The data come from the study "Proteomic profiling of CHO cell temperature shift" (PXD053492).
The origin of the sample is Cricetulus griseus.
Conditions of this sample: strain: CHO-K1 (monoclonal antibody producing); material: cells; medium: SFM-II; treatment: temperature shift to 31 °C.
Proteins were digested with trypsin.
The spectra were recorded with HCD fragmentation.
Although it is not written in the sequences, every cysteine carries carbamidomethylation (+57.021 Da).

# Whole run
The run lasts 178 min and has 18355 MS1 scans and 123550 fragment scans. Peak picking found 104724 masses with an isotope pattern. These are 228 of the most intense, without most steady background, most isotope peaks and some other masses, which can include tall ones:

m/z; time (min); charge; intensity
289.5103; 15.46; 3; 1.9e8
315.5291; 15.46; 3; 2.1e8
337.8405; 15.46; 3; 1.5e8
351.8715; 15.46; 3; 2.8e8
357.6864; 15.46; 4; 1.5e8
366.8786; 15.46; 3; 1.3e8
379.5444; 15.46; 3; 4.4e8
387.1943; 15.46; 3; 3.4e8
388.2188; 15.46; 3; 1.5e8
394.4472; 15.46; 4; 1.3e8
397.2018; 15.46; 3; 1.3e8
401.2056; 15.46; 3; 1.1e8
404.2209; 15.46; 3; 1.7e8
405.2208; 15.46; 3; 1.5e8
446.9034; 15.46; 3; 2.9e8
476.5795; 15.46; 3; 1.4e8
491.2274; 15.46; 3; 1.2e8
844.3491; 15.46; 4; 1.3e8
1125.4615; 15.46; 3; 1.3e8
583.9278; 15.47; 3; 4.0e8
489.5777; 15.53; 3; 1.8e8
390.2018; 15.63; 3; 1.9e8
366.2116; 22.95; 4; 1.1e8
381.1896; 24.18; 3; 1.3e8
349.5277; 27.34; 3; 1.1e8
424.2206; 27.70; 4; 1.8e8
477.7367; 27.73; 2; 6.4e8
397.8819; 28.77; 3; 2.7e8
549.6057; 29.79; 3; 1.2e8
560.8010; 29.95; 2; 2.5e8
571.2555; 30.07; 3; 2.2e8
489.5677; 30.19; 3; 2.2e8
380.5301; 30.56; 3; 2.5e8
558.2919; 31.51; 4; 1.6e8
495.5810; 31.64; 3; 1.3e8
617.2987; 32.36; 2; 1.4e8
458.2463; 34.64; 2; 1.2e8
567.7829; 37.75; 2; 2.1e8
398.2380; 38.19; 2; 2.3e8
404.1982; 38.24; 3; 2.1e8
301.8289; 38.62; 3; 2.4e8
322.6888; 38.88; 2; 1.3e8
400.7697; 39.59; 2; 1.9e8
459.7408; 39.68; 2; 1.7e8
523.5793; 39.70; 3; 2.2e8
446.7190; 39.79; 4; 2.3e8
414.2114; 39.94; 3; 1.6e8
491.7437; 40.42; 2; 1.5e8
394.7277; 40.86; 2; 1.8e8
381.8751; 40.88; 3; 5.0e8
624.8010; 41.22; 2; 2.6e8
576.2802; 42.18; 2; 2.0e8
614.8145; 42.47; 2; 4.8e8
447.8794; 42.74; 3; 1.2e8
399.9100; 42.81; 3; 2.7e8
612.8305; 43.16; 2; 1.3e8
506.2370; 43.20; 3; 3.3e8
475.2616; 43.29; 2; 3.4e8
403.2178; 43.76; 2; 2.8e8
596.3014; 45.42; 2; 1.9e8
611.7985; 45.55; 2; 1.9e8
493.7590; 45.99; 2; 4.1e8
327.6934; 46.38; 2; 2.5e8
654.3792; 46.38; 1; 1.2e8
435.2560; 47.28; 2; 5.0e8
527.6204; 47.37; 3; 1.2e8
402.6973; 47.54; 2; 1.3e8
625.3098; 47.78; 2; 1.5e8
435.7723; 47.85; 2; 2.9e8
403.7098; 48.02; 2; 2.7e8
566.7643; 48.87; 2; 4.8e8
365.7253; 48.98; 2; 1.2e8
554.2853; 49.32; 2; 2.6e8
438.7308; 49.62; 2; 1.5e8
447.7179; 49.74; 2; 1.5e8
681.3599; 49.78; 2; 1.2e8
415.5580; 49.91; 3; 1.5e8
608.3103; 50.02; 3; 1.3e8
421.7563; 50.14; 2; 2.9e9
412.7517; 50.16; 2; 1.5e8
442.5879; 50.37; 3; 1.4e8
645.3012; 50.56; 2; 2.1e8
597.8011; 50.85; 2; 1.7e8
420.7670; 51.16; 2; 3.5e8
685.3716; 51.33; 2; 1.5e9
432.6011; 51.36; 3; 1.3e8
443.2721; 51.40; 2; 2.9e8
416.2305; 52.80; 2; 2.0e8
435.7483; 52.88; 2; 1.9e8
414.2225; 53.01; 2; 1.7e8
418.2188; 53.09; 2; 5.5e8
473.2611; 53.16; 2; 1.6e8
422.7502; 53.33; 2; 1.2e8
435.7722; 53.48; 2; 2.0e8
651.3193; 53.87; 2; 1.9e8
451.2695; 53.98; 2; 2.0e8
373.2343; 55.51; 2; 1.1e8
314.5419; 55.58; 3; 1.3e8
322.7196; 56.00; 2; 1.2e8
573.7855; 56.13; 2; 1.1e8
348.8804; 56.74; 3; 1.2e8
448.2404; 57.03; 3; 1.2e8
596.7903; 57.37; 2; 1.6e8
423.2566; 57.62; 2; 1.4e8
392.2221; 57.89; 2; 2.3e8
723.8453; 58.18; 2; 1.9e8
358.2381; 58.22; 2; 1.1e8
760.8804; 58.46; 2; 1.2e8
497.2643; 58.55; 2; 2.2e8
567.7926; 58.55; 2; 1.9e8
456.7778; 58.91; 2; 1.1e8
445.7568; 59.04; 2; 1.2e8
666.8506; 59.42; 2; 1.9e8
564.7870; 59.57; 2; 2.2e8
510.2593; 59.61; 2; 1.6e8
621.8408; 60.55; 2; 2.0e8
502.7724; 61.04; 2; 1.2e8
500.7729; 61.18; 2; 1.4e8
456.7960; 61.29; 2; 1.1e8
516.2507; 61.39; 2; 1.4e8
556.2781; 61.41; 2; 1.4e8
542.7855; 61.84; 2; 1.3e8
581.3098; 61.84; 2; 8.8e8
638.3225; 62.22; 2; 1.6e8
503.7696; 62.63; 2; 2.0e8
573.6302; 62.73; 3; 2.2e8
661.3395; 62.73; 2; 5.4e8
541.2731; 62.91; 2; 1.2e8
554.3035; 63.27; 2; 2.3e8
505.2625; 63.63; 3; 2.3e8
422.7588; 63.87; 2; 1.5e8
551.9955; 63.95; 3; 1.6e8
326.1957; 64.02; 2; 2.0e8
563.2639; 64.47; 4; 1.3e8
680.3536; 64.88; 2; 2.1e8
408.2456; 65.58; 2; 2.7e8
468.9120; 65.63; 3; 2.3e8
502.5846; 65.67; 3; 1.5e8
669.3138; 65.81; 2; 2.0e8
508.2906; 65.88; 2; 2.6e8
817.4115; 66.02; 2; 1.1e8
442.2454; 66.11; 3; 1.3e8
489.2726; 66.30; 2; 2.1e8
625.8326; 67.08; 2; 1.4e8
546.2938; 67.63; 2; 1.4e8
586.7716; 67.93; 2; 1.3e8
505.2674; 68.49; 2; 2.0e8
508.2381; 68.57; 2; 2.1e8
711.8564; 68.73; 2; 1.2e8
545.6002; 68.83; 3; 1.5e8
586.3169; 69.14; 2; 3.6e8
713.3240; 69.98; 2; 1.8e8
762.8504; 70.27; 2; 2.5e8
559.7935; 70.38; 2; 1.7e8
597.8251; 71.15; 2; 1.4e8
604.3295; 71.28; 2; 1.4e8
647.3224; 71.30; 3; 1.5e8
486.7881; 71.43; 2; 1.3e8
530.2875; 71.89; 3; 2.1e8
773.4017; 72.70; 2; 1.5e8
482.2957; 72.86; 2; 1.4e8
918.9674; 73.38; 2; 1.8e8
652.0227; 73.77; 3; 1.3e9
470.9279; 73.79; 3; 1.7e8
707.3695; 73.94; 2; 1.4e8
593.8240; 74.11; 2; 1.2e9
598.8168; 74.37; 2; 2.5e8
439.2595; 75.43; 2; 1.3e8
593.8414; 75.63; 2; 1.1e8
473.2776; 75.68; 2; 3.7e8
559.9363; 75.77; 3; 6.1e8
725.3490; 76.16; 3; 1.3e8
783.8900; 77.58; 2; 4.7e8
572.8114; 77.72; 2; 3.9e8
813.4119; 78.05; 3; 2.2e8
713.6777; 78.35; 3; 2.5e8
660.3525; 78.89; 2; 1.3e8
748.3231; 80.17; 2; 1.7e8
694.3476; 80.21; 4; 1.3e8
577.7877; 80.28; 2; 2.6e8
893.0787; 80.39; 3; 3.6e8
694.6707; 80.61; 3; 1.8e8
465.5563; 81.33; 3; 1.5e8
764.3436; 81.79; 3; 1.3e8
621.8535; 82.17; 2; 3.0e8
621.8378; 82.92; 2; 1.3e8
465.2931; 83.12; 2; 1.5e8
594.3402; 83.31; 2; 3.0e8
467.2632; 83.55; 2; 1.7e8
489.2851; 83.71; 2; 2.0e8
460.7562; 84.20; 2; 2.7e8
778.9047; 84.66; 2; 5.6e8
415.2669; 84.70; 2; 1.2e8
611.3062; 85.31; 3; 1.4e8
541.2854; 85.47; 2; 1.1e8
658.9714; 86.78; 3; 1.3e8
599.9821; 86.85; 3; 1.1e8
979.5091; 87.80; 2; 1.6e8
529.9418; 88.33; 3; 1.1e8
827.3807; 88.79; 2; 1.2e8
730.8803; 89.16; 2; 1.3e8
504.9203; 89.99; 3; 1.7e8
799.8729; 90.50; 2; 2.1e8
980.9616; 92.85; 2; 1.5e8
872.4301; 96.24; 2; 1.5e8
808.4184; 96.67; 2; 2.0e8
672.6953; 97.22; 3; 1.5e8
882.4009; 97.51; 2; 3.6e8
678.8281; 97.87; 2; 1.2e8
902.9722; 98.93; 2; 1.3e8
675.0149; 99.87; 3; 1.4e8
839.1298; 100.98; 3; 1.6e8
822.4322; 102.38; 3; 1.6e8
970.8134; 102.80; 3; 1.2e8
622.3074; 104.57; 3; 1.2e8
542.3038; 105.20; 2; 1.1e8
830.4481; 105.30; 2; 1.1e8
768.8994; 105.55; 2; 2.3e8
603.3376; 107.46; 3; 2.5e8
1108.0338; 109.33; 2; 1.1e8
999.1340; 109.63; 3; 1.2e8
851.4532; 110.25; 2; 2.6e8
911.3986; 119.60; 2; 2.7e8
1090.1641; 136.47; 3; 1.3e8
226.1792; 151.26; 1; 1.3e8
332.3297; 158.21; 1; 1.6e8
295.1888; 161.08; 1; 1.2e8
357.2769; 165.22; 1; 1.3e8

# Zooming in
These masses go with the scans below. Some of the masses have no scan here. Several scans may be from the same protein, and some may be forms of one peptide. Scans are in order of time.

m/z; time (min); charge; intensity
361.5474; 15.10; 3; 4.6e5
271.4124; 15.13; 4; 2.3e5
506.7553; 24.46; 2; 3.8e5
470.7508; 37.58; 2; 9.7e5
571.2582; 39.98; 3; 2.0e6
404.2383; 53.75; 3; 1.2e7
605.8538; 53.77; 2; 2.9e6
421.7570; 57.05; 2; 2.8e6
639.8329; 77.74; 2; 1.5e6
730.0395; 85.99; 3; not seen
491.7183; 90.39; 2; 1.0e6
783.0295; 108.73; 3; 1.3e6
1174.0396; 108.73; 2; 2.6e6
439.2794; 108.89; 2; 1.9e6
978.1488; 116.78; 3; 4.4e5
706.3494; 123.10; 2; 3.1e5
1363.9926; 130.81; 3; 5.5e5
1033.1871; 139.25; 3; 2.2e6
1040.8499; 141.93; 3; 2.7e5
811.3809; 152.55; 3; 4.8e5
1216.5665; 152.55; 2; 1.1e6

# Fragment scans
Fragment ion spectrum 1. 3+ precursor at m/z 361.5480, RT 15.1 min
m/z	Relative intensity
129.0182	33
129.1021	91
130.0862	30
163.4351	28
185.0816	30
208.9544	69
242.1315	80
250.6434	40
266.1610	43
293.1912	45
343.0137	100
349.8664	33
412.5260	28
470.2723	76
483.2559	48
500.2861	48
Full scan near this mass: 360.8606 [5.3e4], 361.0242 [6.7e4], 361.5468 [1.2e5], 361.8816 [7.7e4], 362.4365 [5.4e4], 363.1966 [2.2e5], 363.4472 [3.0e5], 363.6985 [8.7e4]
Matched peaks: 470.2723: y4, 129.1021: b2++ +KK, 500.2861: b4 +QD, 250.6434: b4++, 130.0862: y1-NH3, 266.1610: y2-H2O, 483.2559: b4-NH3, 242.1315: b4-NH3++
Likeliest peptide: KKQDISVHK
Est. probability: 0.90
Competing matches: n/a
From: U3 small nucleolar ribonucleoprotein protein MPP10 (Mphosph10, A0A061IAD5)

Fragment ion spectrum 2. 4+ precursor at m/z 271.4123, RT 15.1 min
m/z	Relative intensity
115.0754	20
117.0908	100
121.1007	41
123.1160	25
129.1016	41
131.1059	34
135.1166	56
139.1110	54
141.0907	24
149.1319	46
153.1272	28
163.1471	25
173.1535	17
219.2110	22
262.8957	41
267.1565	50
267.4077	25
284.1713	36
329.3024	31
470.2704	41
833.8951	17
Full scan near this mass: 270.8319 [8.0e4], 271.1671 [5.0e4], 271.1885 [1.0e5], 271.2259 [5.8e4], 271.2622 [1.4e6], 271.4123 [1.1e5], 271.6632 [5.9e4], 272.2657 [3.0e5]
Matched peaks: 284.1713: y2 +HK, 470.2704: y4 +SV, 129.1016: b2++ +KK, 267.1565: b7+++
Likeliest peptide: KKQDISVHK
Est. probability: 0.90
Competing matches: n/a
From: U3 small nucleolar ribonucleoprotein protein MPP10 (Mphosph10, A0A061IAD5)

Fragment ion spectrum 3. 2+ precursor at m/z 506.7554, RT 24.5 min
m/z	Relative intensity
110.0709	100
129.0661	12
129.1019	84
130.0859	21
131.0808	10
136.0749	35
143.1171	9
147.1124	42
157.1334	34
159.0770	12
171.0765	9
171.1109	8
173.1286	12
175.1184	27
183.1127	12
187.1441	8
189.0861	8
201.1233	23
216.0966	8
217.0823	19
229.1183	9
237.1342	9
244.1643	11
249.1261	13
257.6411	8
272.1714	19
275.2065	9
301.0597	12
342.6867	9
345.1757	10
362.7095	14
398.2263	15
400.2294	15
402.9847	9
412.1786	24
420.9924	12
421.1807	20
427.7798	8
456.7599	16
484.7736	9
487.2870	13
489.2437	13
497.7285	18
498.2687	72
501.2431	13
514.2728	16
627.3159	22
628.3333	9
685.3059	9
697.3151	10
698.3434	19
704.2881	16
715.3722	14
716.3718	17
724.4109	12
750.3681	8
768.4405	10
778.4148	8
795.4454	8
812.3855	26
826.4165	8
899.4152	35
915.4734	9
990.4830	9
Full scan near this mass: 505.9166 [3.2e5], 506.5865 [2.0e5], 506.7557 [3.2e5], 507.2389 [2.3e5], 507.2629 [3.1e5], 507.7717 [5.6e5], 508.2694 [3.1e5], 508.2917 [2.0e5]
Matched peaks: 175.1184: y1 +R, 272.1714: y2 +P, 498.2687: y4 +PE, 627.3159: y5 +E, 698.3434: y6 +A, 812.3855: y7 +N, 899.4152: y8 +S, 201.1233: b2 +IS, 183.1127: b2-H2O, 173.1286: a2, 412.1786: int. NAEP
Likeliest peptide: ISNAEPEPR
Est. probability: 0.99
Competing matches: n/a
From: Septin (Septin8, A0A8C2QM82)

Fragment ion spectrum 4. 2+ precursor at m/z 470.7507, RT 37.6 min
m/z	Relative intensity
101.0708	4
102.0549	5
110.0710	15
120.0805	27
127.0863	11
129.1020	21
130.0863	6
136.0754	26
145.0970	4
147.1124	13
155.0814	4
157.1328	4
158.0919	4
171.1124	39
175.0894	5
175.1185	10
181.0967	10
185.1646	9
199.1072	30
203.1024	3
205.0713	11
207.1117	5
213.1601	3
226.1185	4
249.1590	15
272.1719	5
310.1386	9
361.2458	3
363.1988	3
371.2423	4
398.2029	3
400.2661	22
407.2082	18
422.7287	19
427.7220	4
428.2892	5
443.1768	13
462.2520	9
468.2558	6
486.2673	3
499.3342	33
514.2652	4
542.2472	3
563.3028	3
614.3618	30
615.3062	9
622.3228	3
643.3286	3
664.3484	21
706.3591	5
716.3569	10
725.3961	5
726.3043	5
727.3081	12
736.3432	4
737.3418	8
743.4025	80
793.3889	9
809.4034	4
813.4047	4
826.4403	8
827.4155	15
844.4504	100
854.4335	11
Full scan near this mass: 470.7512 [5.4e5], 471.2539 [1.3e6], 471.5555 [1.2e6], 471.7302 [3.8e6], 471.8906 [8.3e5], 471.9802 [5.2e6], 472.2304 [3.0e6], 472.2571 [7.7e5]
Matched peaks: 147.1124: y1 +K, 361.2458: y3 +TI, 563.3028: y5 +SD, 664.3484: y6 +T, 827.4155: y7 +Y, 129.1020: y1-H2O, 130.0863: y1-NH3, 809.4034: y7-H2O, 249.1590: a2, 136.0754: imm. Y
Likeliest peptide: IYTSDTIK
Est. probability: 0.90
Competing matches: n/a
From: Unconventional myosin-VI (Myo6, A0A8C2N4A8)

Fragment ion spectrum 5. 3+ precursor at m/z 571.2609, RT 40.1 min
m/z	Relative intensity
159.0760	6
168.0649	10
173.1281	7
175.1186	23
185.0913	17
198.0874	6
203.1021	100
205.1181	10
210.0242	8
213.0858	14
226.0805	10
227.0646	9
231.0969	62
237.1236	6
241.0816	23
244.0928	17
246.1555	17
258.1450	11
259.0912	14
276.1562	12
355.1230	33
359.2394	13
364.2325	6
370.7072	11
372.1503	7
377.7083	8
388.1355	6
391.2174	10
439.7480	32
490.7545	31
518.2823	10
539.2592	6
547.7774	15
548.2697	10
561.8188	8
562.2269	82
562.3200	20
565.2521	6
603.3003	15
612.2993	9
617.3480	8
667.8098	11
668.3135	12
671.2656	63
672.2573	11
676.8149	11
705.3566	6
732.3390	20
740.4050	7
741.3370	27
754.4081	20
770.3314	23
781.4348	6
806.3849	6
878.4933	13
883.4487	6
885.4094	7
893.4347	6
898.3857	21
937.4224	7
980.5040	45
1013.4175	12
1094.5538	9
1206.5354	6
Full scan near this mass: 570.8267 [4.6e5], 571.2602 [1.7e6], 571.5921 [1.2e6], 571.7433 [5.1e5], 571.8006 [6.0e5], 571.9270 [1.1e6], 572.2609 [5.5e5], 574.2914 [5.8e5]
Matched peaks: 276.1562: y2 +EK, 518.2823: y4 +EI, 617.3480: y5 +V, 754.4081: y6 +H, 377.7083: y6++, 883.4487: y7 +E, 980.5040: y8 +P, 490.7545: y8++, 1094.5538: y9 +N, 547.7774: y9++, 612.2993: y10++ +E, 676.8149: y11++ +E, 741.3370: y12++ +E, 231.0969: b2 +TE, 258.1450: y2-H2O, 539.2592: y9-NH3++, 603.3003: y10-H2O++, 667.8098: y11-H2O++, 668.3135: y11-NH3++, 732.3390: y12-H2O++, 213.0858: b2-H2O, 203.1021: a2, 565.2521: p-H2O+++, 226.0805: int. EN-H2O, 241.0816: int. EE-H2O, 244.0928: int. EN, 259.0912: int. EE, 388.1355: int. EEE, 705.3566: int. PEHVEI
Likeliest peptide: TEEEENPEHVEIEK
Est. probability: 0.99
Competing matches: n/a
From: U3 small nucleolar ribonucleoprotein protein MPP10 (Mphosph10, A0A061IAD5)

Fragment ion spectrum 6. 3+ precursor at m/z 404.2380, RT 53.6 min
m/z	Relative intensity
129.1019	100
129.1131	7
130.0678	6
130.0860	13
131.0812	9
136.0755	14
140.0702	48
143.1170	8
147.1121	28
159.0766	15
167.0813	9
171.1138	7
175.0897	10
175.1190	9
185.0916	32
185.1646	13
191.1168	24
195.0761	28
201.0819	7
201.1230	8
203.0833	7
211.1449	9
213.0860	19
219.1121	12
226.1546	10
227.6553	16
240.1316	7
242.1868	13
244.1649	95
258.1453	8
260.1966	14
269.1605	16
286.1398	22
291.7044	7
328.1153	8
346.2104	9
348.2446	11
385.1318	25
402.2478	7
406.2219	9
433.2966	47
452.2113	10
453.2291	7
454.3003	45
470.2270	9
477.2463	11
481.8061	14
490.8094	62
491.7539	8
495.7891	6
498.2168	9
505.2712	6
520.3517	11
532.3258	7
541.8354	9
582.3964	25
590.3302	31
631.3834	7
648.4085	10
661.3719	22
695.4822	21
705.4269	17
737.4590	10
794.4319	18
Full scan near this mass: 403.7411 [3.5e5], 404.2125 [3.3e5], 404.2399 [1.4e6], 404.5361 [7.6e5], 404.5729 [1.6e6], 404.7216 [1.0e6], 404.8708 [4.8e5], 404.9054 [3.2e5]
Matched peaks: 147.1121: y1 +K, 244.1649: y2 +P, 454.3003: y4 +PL, 227.6553: y4++, 582.3964: y5 +K, 291.7044: y5++, 695.4822: y6 +L, 348.2446: y6++, 433.2966: y8++ +GL, 490.8094: y9++ +D, 129.1019: y1-H2O, 130.0860: y1-NH3, 226.1546: y2-H2O, 481.8061: y9-H2O++, 532.3258: y10-H2O++, 213.0860: b2-H2O, 328.1153: b3-H2O, 385.1318: b4-H2O, 498.2168: b5-H2O, 286.1398: int. DGL
Likeliest peptide: ETDGLLKPLPK
Est. probability: 0.99
Competing matches: n/a
From: Alanine--tRNA ligase (Aars1, G3IG23)

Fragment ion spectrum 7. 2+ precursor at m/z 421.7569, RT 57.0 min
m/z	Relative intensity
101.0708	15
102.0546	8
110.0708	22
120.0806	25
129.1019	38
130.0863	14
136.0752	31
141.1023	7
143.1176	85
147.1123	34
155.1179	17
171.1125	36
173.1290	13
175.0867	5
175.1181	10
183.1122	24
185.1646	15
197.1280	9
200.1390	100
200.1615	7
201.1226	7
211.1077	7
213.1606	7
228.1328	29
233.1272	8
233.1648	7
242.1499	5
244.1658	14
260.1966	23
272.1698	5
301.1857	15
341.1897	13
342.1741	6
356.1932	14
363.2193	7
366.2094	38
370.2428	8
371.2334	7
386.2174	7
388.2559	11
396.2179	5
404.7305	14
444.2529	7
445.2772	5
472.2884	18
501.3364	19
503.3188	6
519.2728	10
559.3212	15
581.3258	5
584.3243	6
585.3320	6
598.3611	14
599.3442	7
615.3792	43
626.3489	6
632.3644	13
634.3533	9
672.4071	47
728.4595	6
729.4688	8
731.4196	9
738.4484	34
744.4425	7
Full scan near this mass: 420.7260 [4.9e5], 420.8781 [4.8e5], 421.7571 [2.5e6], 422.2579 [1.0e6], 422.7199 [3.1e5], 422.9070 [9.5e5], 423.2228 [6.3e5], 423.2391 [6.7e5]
Matched peaks: 147.1123: y1 +K, 260.1966: y2 +L, 388.2559: y3 +Q, 501.3364: y4 +L, 615.3792: y5 +N, 728.4595: y6 +L, 228.1328: b2 +NL, 342.1741: b3 +N, 129.1019: y1-H2O, 130.0863: y1-NH3, 370.2428: y3-H2O, 371.2334: y3-NH3, 598.3611: y5-NH3, 211.1077: b2-NH3, 200.1390: a2, 356.1932: int. NLQ, 101.0708: imm. Q
Likeliest peptide: NLNLQLK
Est. probability: 0.99
Competing matches: n/a
From: GPI transamidase component PIG-T (I79_011679, G3HLT6)

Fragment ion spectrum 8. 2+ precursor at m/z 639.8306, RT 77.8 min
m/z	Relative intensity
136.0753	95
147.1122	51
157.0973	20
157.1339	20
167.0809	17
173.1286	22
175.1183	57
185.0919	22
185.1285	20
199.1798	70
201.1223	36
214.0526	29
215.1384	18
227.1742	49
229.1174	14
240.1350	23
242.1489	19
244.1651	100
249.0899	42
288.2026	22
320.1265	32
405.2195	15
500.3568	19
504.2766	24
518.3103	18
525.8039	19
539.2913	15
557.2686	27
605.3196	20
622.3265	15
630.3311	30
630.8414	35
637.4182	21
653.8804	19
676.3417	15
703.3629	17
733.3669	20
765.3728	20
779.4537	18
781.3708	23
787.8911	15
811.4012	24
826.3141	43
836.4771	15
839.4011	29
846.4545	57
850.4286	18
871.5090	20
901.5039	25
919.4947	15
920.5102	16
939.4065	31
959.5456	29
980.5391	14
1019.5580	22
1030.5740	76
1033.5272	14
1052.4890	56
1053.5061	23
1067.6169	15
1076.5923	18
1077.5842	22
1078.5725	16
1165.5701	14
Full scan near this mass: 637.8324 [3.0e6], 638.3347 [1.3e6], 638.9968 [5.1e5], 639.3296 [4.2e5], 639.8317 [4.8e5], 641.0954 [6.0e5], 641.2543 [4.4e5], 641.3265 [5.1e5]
Matched peaks: 147.1122: y1 +K, 733.3669: y6, 846.4545: y7 +L, 959.5456: y8 +I, 1030.5740: y9 +A, 249.0899: b2 +TM[Oxidation], 320.1265: b3 +A, 185.0919: b2-CH4SO
Likeliest peptide: TM[Oxidation]AILQIESEK
Est. probability: 0.99
Competing matches: n/a
From: NADH dehydrogenase [ubiquinone] 1 beta subcomplex subunit 5, mitochondrial (Ndufb5, G3I1D5)

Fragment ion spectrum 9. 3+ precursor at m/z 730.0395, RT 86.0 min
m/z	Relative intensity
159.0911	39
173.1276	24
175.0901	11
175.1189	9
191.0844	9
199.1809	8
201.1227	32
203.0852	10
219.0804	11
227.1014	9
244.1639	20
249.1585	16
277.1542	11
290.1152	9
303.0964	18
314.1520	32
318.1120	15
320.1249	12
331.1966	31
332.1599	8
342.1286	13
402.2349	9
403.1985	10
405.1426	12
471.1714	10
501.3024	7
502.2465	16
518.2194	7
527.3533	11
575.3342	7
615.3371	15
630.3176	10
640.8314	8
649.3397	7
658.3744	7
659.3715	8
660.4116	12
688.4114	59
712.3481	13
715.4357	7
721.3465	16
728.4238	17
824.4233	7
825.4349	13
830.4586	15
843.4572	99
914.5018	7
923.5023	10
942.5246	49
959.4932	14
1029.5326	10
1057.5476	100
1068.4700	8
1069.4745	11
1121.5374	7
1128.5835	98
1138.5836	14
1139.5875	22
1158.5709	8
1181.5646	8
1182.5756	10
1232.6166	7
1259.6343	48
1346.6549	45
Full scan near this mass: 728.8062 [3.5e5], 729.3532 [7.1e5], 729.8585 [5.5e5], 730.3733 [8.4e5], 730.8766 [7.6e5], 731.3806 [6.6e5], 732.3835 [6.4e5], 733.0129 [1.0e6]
Matched peaks: 527.3533: y5, 715.4357: y7 +TS, 830.4586: y8 +D, 959.4932: y9 +E, 575.3342: b5, 688.4114: b6 +L, 914.5018: b8 +PE, 1029.5326: b9 +D, 1158.5709: b10 +E
Likeliest peptide: RVTFALPEDEAEDTSPLAVK
Est. probability: 0.90
Competing matches: n/a
From: U3 small nucleolar ribonucleoprotein protein MPP10 (Mphosph10, A0A061IAD5)
Likely co-fragmented peptide: ISMADVDLNVASPK, 2+, precursor 730.37. Ions: 201.1227: b2, 244.1639: y2, 331.1966: y3, 332.1599: b3, 402.2349: y4, 403.1985: b4, 501.3024: y5, 728.4238: y7, 843.4572: y8, 942.5246: y9, 1057.5476: y10, 1128.5835: y11, 1346.6549: y13

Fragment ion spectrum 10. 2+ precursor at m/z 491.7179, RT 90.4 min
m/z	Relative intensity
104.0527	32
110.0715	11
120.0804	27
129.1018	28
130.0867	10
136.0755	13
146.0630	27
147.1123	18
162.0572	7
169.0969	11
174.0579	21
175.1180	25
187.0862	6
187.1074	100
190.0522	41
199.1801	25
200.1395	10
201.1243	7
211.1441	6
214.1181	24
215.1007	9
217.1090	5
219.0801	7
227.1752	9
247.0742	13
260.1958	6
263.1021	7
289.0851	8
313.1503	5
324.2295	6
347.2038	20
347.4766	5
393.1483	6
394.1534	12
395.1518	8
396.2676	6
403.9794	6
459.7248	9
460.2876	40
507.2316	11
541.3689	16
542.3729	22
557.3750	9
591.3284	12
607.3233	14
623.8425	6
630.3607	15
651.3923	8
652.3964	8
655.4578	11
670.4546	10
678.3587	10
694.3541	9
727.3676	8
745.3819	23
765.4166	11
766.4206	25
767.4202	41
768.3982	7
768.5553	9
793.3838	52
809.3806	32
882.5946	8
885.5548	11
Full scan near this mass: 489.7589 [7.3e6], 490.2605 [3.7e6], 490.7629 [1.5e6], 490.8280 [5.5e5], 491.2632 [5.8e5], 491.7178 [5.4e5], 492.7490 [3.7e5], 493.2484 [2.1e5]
Matched peaks: 175.1180: y1 +R, 347.2038: y3 +TA, 460.2876: y4 +L, 607.3233: y5 +M[Oxidation], 694.3541: y6 +S, 809.3806: y7 +D, 174.0579: b1 +[Acetyl]-M, 289.0851: b2 +D, 630.3607: y6-CH4SO, 745.3819: y7-CH4SO, 146.0630: a1, 104.0527: imm. M
Likeliest peptide: [Acetyl]-MDSM[Oxidation]LTAR
Est. probability: 0.95
Competing matches: n/a
From: Alanine--tRNA ligase (Aars1, G3IG23)

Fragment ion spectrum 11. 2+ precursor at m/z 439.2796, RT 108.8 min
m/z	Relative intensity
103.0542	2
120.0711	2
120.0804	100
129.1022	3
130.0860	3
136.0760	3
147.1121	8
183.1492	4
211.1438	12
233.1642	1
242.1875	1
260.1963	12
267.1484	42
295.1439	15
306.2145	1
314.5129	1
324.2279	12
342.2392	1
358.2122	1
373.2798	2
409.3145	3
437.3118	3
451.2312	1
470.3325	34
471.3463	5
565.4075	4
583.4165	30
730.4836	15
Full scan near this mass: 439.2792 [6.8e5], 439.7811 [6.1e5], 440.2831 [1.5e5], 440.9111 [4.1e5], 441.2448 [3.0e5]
Matched peaks: 147.1121: y1 +K, 260.1963: y2 +L, 373.2798: y3 +L, 470.3325: y4 +P, 583.4165: y5 +L, 730.4836: y6 +F, 295.1439: b2 +FF, 129.1022: y1-H2O, 130.0860: y1-NH3, 242.1875: y2-H2O, 267.1484: a2, 183.1492: int. LP-CO, 211.1438: int. LP, 324.2279: int. LPL, 358.2122: int. FLP, 437.3118: int. LPLL, 120.0804: imm. F
Likeliest peptide: FFLPLLK
Est. probability: 0.90
Competing matches: n/a

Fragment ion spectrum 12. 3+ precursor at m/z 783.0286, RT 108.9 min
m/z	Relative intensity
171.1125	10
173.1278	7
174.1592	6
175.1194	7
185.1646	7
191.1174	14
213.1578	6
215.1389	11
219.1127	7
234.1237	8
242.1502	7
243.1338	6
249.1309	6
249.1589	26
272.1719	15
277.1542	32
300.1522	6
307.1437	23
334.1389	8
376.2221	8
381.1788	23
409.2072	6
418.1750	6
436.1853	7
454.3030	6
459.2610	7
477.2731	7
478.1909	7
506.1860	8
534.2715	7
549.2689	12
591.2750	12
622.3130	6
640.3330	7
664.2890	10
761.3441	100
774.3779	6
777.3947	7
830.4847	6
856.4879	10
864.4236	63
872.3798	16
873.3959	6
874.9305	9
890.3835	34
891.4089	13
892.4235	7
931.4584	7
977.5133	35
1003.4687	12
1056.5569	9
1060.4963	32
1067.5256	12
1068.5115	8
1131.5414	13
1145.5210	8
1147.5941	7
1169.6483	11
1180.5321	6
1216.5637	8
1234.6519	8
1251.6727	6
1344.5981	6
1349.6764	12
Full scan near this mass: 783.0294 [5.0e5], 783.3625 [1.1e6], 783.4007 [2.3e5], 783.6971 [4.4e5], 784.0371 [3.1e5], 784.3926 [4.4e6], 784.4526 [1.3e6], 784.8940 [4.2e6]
Matched peaks: 307.1437: y2 +CK, 436.1853: y3 +E, 549.2689: y4 +L, 664.2890: y5 +D, 761.3441: y6 +P, 381.1788: y6++, 890.3835: y7 +E, 1003.4687: y8 +L, 1060.4963: y9 +G, 1131.5414: y10 +A, 277.1542: b2 +LY, 376.2221: b3 +V, 477.2731: b4 +T, 640.3330: b5 +Y, 1145.5210: b10, 1216.5637: b11 +A, 1344.5981: b13 +AG, 418.1750: y3-H2O, 872.3798: y7-H2O, 459.2610: b4-H2O, 622.3130: b5-H2O, 249.1589: a2, 171.1125: int. GL, 215.1389: int. LE-CO, 242.1502: int. AGL, 243.1338: int. LE, 300.1522: int. GLE
Likeliest peptide: LYVTYFGGDEAAGLEPDLECK
Est. probability: 0.99
Competing matches: n/a
From: Alanine--tRNA ligase (Aars1, G3IG23)

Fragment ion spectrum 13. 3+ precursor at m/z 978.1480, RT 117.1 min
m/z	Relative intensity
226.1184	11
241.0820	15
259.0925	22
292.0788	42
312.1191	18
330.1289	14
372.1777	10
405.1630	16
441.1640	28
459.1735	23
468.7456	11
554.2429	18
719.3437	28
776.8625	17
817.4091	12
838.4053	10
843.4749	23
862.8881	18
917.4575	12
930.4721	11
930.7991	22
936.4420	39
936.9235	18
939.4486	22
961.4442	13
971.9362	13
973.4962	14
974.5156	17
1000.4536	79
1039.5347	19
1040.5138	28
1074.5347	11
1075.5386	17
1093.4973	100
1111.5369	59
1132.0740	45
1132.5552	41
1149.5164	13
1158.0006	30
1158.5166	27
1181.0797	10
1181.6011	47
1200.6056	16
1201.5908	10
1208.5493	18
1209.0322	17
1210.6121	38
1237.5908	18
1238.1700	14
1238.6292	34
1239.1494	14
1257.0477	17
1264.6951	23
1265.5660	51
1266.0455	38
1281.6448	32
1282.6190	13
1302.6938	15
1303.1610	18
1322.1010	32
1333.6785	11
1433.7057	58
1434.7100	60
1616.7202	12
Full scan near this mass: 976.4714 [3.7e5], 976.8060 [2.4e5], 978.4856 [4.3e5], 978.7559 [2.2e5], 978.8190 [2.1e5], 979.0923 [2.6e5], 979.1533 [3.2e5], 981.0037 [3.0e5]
Matched peaks: 973.4962: y9, 1074.5347: y10 +T, 1237.5908: y11 +Y, 1433.7057: y13 +PV, 1181.0797: y22++, 330.1289: b3 +EAE, 459.1735: b4 +E, 312.1191: b3-H2O, 441.1640: b4-H2O, 554.2429: b5-H2O, 838.4053: b8-H2O, 1282.6190: b12-H2O, 1434.7100: y13 isotope
Likeliest peptide: EAEEIVNAMIEAAKPVYTQDCPLAAAK
Est. probability: 0.85
Competing matches: n/a
From: Alanine--tRNA ligase (Aars1, G3IG23)

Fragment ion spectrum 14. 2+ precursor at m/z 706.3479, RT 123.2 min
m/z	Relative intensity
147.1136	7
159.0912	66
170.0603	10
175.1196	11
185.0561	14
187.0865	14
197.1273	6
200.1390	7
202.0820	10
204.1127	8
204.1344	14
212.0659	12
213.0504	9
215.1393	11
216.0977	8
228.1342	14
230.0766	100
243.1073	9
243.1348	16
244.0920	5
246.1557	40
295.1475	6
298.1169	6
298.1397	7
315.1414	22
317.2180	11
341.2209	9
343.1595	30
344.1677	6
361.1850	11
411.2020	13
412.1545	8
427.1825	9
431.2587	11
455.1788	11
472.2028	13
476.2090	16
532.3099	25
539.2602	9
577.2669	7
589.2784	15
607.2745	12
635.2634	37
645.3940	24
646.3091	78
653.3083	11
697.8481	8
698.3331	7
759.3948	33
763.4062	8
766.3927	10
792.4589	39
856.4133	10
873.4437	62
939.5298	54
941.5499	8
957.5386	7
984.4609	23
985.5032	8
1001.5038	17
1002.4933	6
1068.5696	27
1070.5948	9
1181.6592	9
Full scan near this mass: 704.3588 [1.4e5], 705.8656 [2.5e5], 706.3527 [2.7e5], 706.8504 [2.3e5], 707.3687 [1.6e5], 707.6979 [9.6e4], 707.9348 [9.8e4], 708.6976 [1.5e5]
Matched peaks: 175.1196: y1 +R, 246.1557: y2 +A, 361.1850: y3 +D, 476.2090: y4 +D, 646.3091: y6 +GL, 759.3948: y7 +L, 873.4437: y8 +N, 1001.5038: y9 +Q, 411.2020: b3 +[Gln->pyro-Glu]-QIW, 539.2602: b4 +Q, 653.3083: b5 +N, 766.3927: b6 +L, 856.4133: y8-NH3, 984.4609: y9-NH3, 197.1273: a2, 697.8481: p-NH3++, 159.0912: imm. W
Likeliest peptide: [Gln->pyro-Glu]-QIWQNLGLDDAR
Est. probability: 0.99
Competing matches: n/a
From: Alanine--tRNA ligase (Aars1, G3IG23)
Likely co-fragmented peptide: DNLEFFLTNLGK, 2+, precursor 705.86. Ions: 147.1136: y1, 204.1344: y2, 230.0766: b2, 317.2180: y3, 343.1595: b3, 431.2587: y4, 472.2028: b4, 532.3099: y5, 645.3940: y6, 792.4589: y7, 939.5298: y8, 1068.5696: y9, 1181.6592: y10

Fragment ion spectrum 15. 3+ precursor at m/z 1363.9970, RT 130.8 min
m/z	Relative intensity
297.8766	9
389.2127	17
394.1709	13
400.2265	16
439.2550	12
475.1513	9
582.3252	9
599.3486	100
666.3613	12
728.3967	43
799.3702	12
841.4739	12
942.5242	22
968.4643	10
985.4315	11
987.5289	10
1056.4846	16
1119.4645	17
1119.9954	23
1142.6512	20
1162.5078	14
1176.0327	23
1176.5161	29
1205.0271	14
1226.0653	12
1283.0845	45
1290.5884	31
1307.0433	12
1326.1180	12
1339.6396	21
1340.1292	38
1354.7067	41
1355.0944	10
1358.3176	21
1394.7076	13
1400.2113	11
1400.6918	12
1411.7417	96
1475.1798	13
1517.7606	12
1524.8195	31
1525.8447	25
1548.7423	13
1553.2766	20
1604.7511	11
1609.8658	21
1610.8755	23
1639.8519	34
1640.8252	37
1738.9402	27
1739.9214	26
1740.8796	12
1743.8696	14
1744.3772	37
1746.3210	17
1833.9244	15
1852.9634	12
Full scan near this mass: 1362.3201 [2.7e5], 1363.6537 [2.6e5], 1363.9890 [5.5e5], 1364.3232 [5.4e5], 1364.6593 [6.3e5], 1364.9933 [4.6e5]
Matched peaks: none
Likeliest peptide: unidentified

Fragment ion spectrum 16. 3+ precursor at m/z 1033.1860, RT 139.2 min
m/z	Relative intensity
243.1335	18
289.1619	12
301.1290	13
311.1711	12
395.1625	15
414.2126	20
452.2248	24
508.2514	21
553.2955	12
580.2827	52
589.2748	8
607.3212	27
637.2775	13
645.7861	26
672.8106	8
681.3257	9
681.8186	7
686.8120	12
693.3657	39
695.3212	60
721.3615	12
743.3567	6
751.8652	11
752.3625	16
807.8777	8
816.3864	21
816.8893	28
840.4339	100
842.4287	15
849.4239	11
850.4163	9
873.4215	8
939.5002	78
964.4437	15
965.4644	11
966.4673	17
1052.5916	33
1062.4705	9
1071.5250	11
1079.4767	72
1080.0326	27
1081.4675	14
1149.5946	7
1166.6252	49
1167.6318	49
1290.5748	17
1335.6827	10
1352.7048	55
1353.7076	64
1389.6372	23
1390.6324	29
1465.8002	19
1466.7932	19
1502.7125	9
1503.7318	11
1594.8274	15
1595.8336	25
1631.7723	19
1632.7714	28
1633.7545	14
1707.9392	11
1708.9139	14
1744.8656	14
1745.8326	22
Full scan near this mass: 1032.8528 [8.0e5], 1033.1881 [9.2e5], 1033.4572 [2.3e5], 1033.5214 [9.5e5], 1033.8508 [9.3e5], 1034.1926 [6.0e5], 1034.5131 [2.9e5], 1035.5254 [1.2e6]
Matched peaks: 289.1619: y2 +NR, 452.2248: y3 +Y, 580.2827: y4 +Q, 693.3657: y5 +I, 840.4339: y6 +F, 939.5002: y7 +V, 1052.5916: y8 +L, 1166.6252: y9 +N, 1352.7048: y10 +W, 1465.8002: y11 +I, 1594.8274: y12 +E, 1707.9392: y13 +L, 395.1625: b4, 508.2514: b5 +L, 607.3212: b6 +V, 721.3615: b7 +N, 849.4239: b8 +Q, 964.4437: b9 +D, 1079.4767: b10 +D, 1290.5748: b12 +PN, 645.7861: b12++, 1389.6372: b13 +V, 695.3212: b13++, 1502.7125: b14 +L, 751.8652: b14++, 1631.7723: b15 +E, 816.3864: b15++, 1744.8656: b16 +I, 1149.5946: y9-NH3, 1335.6827: y10-NH3, 637.2775: b12-NH3++, 686.8120: b13-NH3++, 743.3567: b14-NH3++, 807.8777: b15-NH3++, 243.1335: int. LE, 301.1290: int. WN, 311.1711: int. PNV, 414.2126: int. IWN, 553.2955: int. PNVLE, 752.3625: b14++ isotope, 816.8893: b15++ isotope, 1167.6318: y9 isotope, 1353.7076: y10 isotope, 1390.6324: b13 isotope, 1466.7932: y11 isotope, 1595.8336: y12 isotope, 1632.7714: b15 isotope
Likeliest peptide: DAAHLVNQDDPNVLEIWNLVFIQYNR selected as M+1
Est. probability: 0.75
Competing matches: n/a
From: Alanine--tRNA ligase (Aars1, G3IG23), if the peptide is right

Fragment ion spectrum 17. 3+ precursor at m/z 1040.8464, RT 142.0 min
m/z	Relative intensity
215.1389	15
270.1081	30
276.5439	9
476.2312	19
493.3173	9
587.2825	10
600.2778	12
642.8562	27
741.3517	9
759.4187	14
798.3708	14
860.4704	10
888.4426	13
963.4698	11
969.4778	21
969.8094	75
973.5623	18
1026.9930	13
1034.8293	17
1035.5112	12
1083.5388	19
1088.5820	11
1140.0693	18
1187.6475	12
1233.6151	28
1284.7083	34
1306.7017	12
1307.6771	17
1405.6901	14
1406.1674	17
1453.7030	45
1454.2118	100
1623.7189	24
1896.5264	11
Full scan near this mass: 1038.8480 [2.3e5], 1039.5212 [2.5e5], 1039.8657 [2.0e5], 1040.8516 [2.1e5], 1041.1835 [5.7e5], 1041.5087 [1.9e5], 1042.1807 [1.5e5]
Matched peaks: 476.2312: y4, 759.4187: y7 +GLI, 860.4704: y8 +T, 973.5623: y9 +L, 1088.5820: y10 +D, 1187.6475: y11 +V, 1284.7083: y12 +P, 642.8562: y12++, 1026.9930: y18++, 1083.5388: y19++ +L, 1140.0693: y20++ +L, 1453.7030: y26++, 969.4778: y26+++, 215.1389: b2 +TI, 1034.8293: p-H2O+++, 270.1081: int. PGD, 1454.2118: y26++ isotope
Likeliest peptide: TIPGDTAWLLYDTYGFPVDLTGLIAEEK + a sodium ion in place of a proton (+21.982 Da) (site open)
Est. probability: 0.40
Competing matches: n/a
From: Alanine--tRNA ligase (Aars1, G3IG23), if the peptide is right

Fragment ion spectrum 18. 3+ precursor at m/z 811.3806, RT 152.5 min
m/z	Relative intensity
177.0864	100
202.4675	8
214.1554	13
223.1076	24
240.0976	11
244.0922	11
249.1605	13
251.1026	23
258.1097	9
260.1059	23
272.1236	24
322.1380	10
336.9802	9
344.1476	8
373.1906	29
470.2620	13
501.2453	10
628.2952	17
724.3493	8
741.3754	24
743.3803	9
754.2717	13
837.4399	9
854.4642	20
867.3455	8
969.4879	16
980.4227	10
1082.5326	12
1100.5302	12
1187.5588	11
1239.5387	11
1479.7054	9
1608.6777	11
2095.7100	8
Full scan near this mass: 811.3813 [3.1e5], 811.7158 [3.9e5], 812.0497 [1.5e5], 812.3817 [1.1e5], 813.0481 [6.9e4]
Matched peaks: 177.0864: y2 +SA, 1082.5326: y9, 272.1236: b3 +GVD, 628.2952: b6 +LDQ, 741.3754: b7 +L, 854.4642: b8 +L, 969.4879: b9 +D, 1100.5302: b10 +M, 1187.5588: b11 +S, 322.1380: y3-H2O, 724.3493: b7-NH3, 837.4399: b8-NH3, 223.1076: int. SY-CO, 240.0976: int. EQ-H2O, 244.0922: int. DQ, 251.1026: int. SY, 258.1097: int. EQ, 260.1059: int. MQ, 344.1476: int. DLD, 373.1906: int. QLM, 470.2620: int. LDQL, 501.2453: int. QLMQ
Likeliest peptide: GVDLDQLLDMSYEQLMQLYSA
Est. probability: 0.90
Competing matches: n/a
From: 40S ribosomal protein S15 (Rps15, A0A8C2LFJ8)

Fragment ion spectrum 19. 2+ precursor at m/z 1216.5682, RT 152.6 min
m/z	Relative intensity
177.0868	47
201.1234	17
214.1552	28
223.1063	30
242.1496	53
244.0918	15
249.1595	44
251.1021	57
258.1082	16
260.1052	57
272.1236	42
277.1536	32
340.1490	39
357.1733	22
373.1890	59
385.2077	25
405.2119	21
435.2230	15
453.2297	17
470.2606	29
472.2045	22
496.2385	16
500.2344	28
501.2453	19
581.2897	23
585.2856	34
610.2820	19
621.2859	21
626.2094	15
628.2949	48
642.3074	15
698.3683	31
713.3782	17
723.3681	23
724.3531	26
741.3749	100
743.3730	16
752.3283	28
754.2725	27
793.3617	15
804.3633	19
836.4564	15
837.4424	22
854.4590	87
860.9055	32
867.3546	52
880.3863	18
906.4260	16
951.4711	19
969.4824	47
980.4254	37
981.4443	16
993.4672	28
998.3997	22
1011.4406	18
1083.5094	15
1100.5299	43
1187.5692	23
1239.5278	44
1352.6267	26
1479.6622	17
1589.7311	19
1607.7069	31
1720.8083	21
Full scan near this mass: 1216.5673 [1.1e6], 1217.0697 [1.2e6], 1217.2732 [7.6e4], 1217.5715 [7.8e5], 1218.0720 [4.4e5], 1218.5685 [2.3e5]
Same neutral mass as scan 18, in a different charge state and at about the same time. Shared peaks include that scan's b3, b6, b7, b8, b9, b10, b11 and y2.
Matched peaks: 177.0868: y2 +SA, 340.1490: y3 +Y, 453.2297: y4 +L, 581.2897: y5 +Q, 272.1236: b3 +GVD, 385.2077: b4 +L, 500.2344: b5 +D, 628.2949: b6 +Q, 741.3749: b7 +L, 854.4590: b8 +L, 969.4824: b9 +D, 1100.5299: b10 +M, 1187.5692: b11 +S, 1479.6622: b13 +YE, 1607.7069: b14 +Q, 1720.8083: b15 +L, 435.2230: y4-H2O, 610.2820: b6-H2O, 723.3681: b7-H2O, 724.3531: b7-NH3, 836.4564: b8-H2O, 837.4424: b8-NH3, 951.4711: b9-H2O, 1083.5094: b10-NH3, 713.3782: a7, 214.1552: int. QL-CO, 223.1063: int. SY-CO, 242.1496: int. QL, 244.0918: int. DQ, 249.1595: int. LY-CO, 251.1021: int. SY, 258.1082: int. EQ, 260.1052: int. MQ, 277.1536: int. LY, 357.1733: int. LDQ, 373.1890: int. QLM, 405.2119: int. QLY, 470.2606: int. LDQL, 472.2045: int. DLDQ, 501.2453: int. QLMQ
Likeliest peptide: GVDLDQLLDMSYEQLMQLYSA
Est. probability: 0.99
Competing matches: n/a
From: 40S ribosomal protein S15 (Rps15, A0A8C2LFJ8)

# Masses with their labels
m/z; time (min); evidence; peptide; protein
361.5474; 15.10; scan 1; KKQDISVHK; Mphosph10
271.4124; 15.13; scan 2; KKQDISVHK; Mphosph10
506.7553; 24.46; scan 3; ISNAEPEPR; Septin8
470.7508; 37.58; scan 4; IYTSDTIK; Myo6
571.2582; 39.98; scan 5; TEEEENPEHVEIEK; Mphosph10
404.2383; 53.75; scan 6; ETDGLLKPLPK; Aars1
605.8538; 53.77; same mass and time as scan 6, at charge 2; ETDGLLKPLPK; Aars1
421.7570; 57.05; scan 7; NLNLQLK; GPI transamidase component PIG-T (G3HLT6)
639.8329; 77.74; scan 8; TM[Oxidation]AILQIESEK; Ndufb5
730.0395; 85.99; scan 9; RVTFALPEDEAEDTSPLAVK; Mphosph10
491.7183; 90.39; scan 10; [Acetyl]-MDSM[Oxidation]LTAR; Aars1
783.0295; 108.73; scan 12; LYVTYFGGDEAAGLEPDLECK; Aars1
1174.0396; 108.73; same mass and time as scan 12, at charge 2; LYVTYFGGDEAAGLEPDLECK; Aars1
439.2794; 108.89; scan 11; FFLPLLK; -
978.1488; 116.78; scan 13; EAEEIVNAMIEAAKPVYTQDCPLAAAK; Aars1
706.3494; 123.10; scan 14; [Gln->pyro-Glu]-QIWQNLGLDDAR; Aars1
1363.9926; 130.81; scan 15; unknown; -
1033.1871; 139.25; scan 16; DAAHLVNQDDPNVLEIWNLVFIQYNR selected as M+1 (uncertain); Aars1, if the peptide is right
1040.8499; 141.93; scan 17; TIPGDTAWLLYDTYGFPVDLTGLIAEEK and a sodium ion in place of a proton (+21.982 Da), position not fixed by the fragments (only a guess); Aars1, if the peptide is right
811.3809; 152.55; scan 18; GVDLDQLLDMSYEQLMQLYSA; Rps15
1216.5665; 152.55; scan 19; GVDLDQLLDMSYEQLMQLYSA; Rps15

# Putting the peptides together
- Scans 1, 2, 5 and 9: 3 peptides of U3 small nucleolar ribonucleoprotein protein MPP10 (Mphosph10, A0A061IAD5). These scans cover residues 330-349, 484-497 and 669-677 of its 680 residues.
- Scans 6, 10, 12, 13 and 14: 5 peptides of Alanine--tRNA ligase (Aars1, G3IG23). These scans cover residues 1-8, 133-165, 225-235 and 651-677 of its 968 residues. Scans 16 and 17 may belong here too.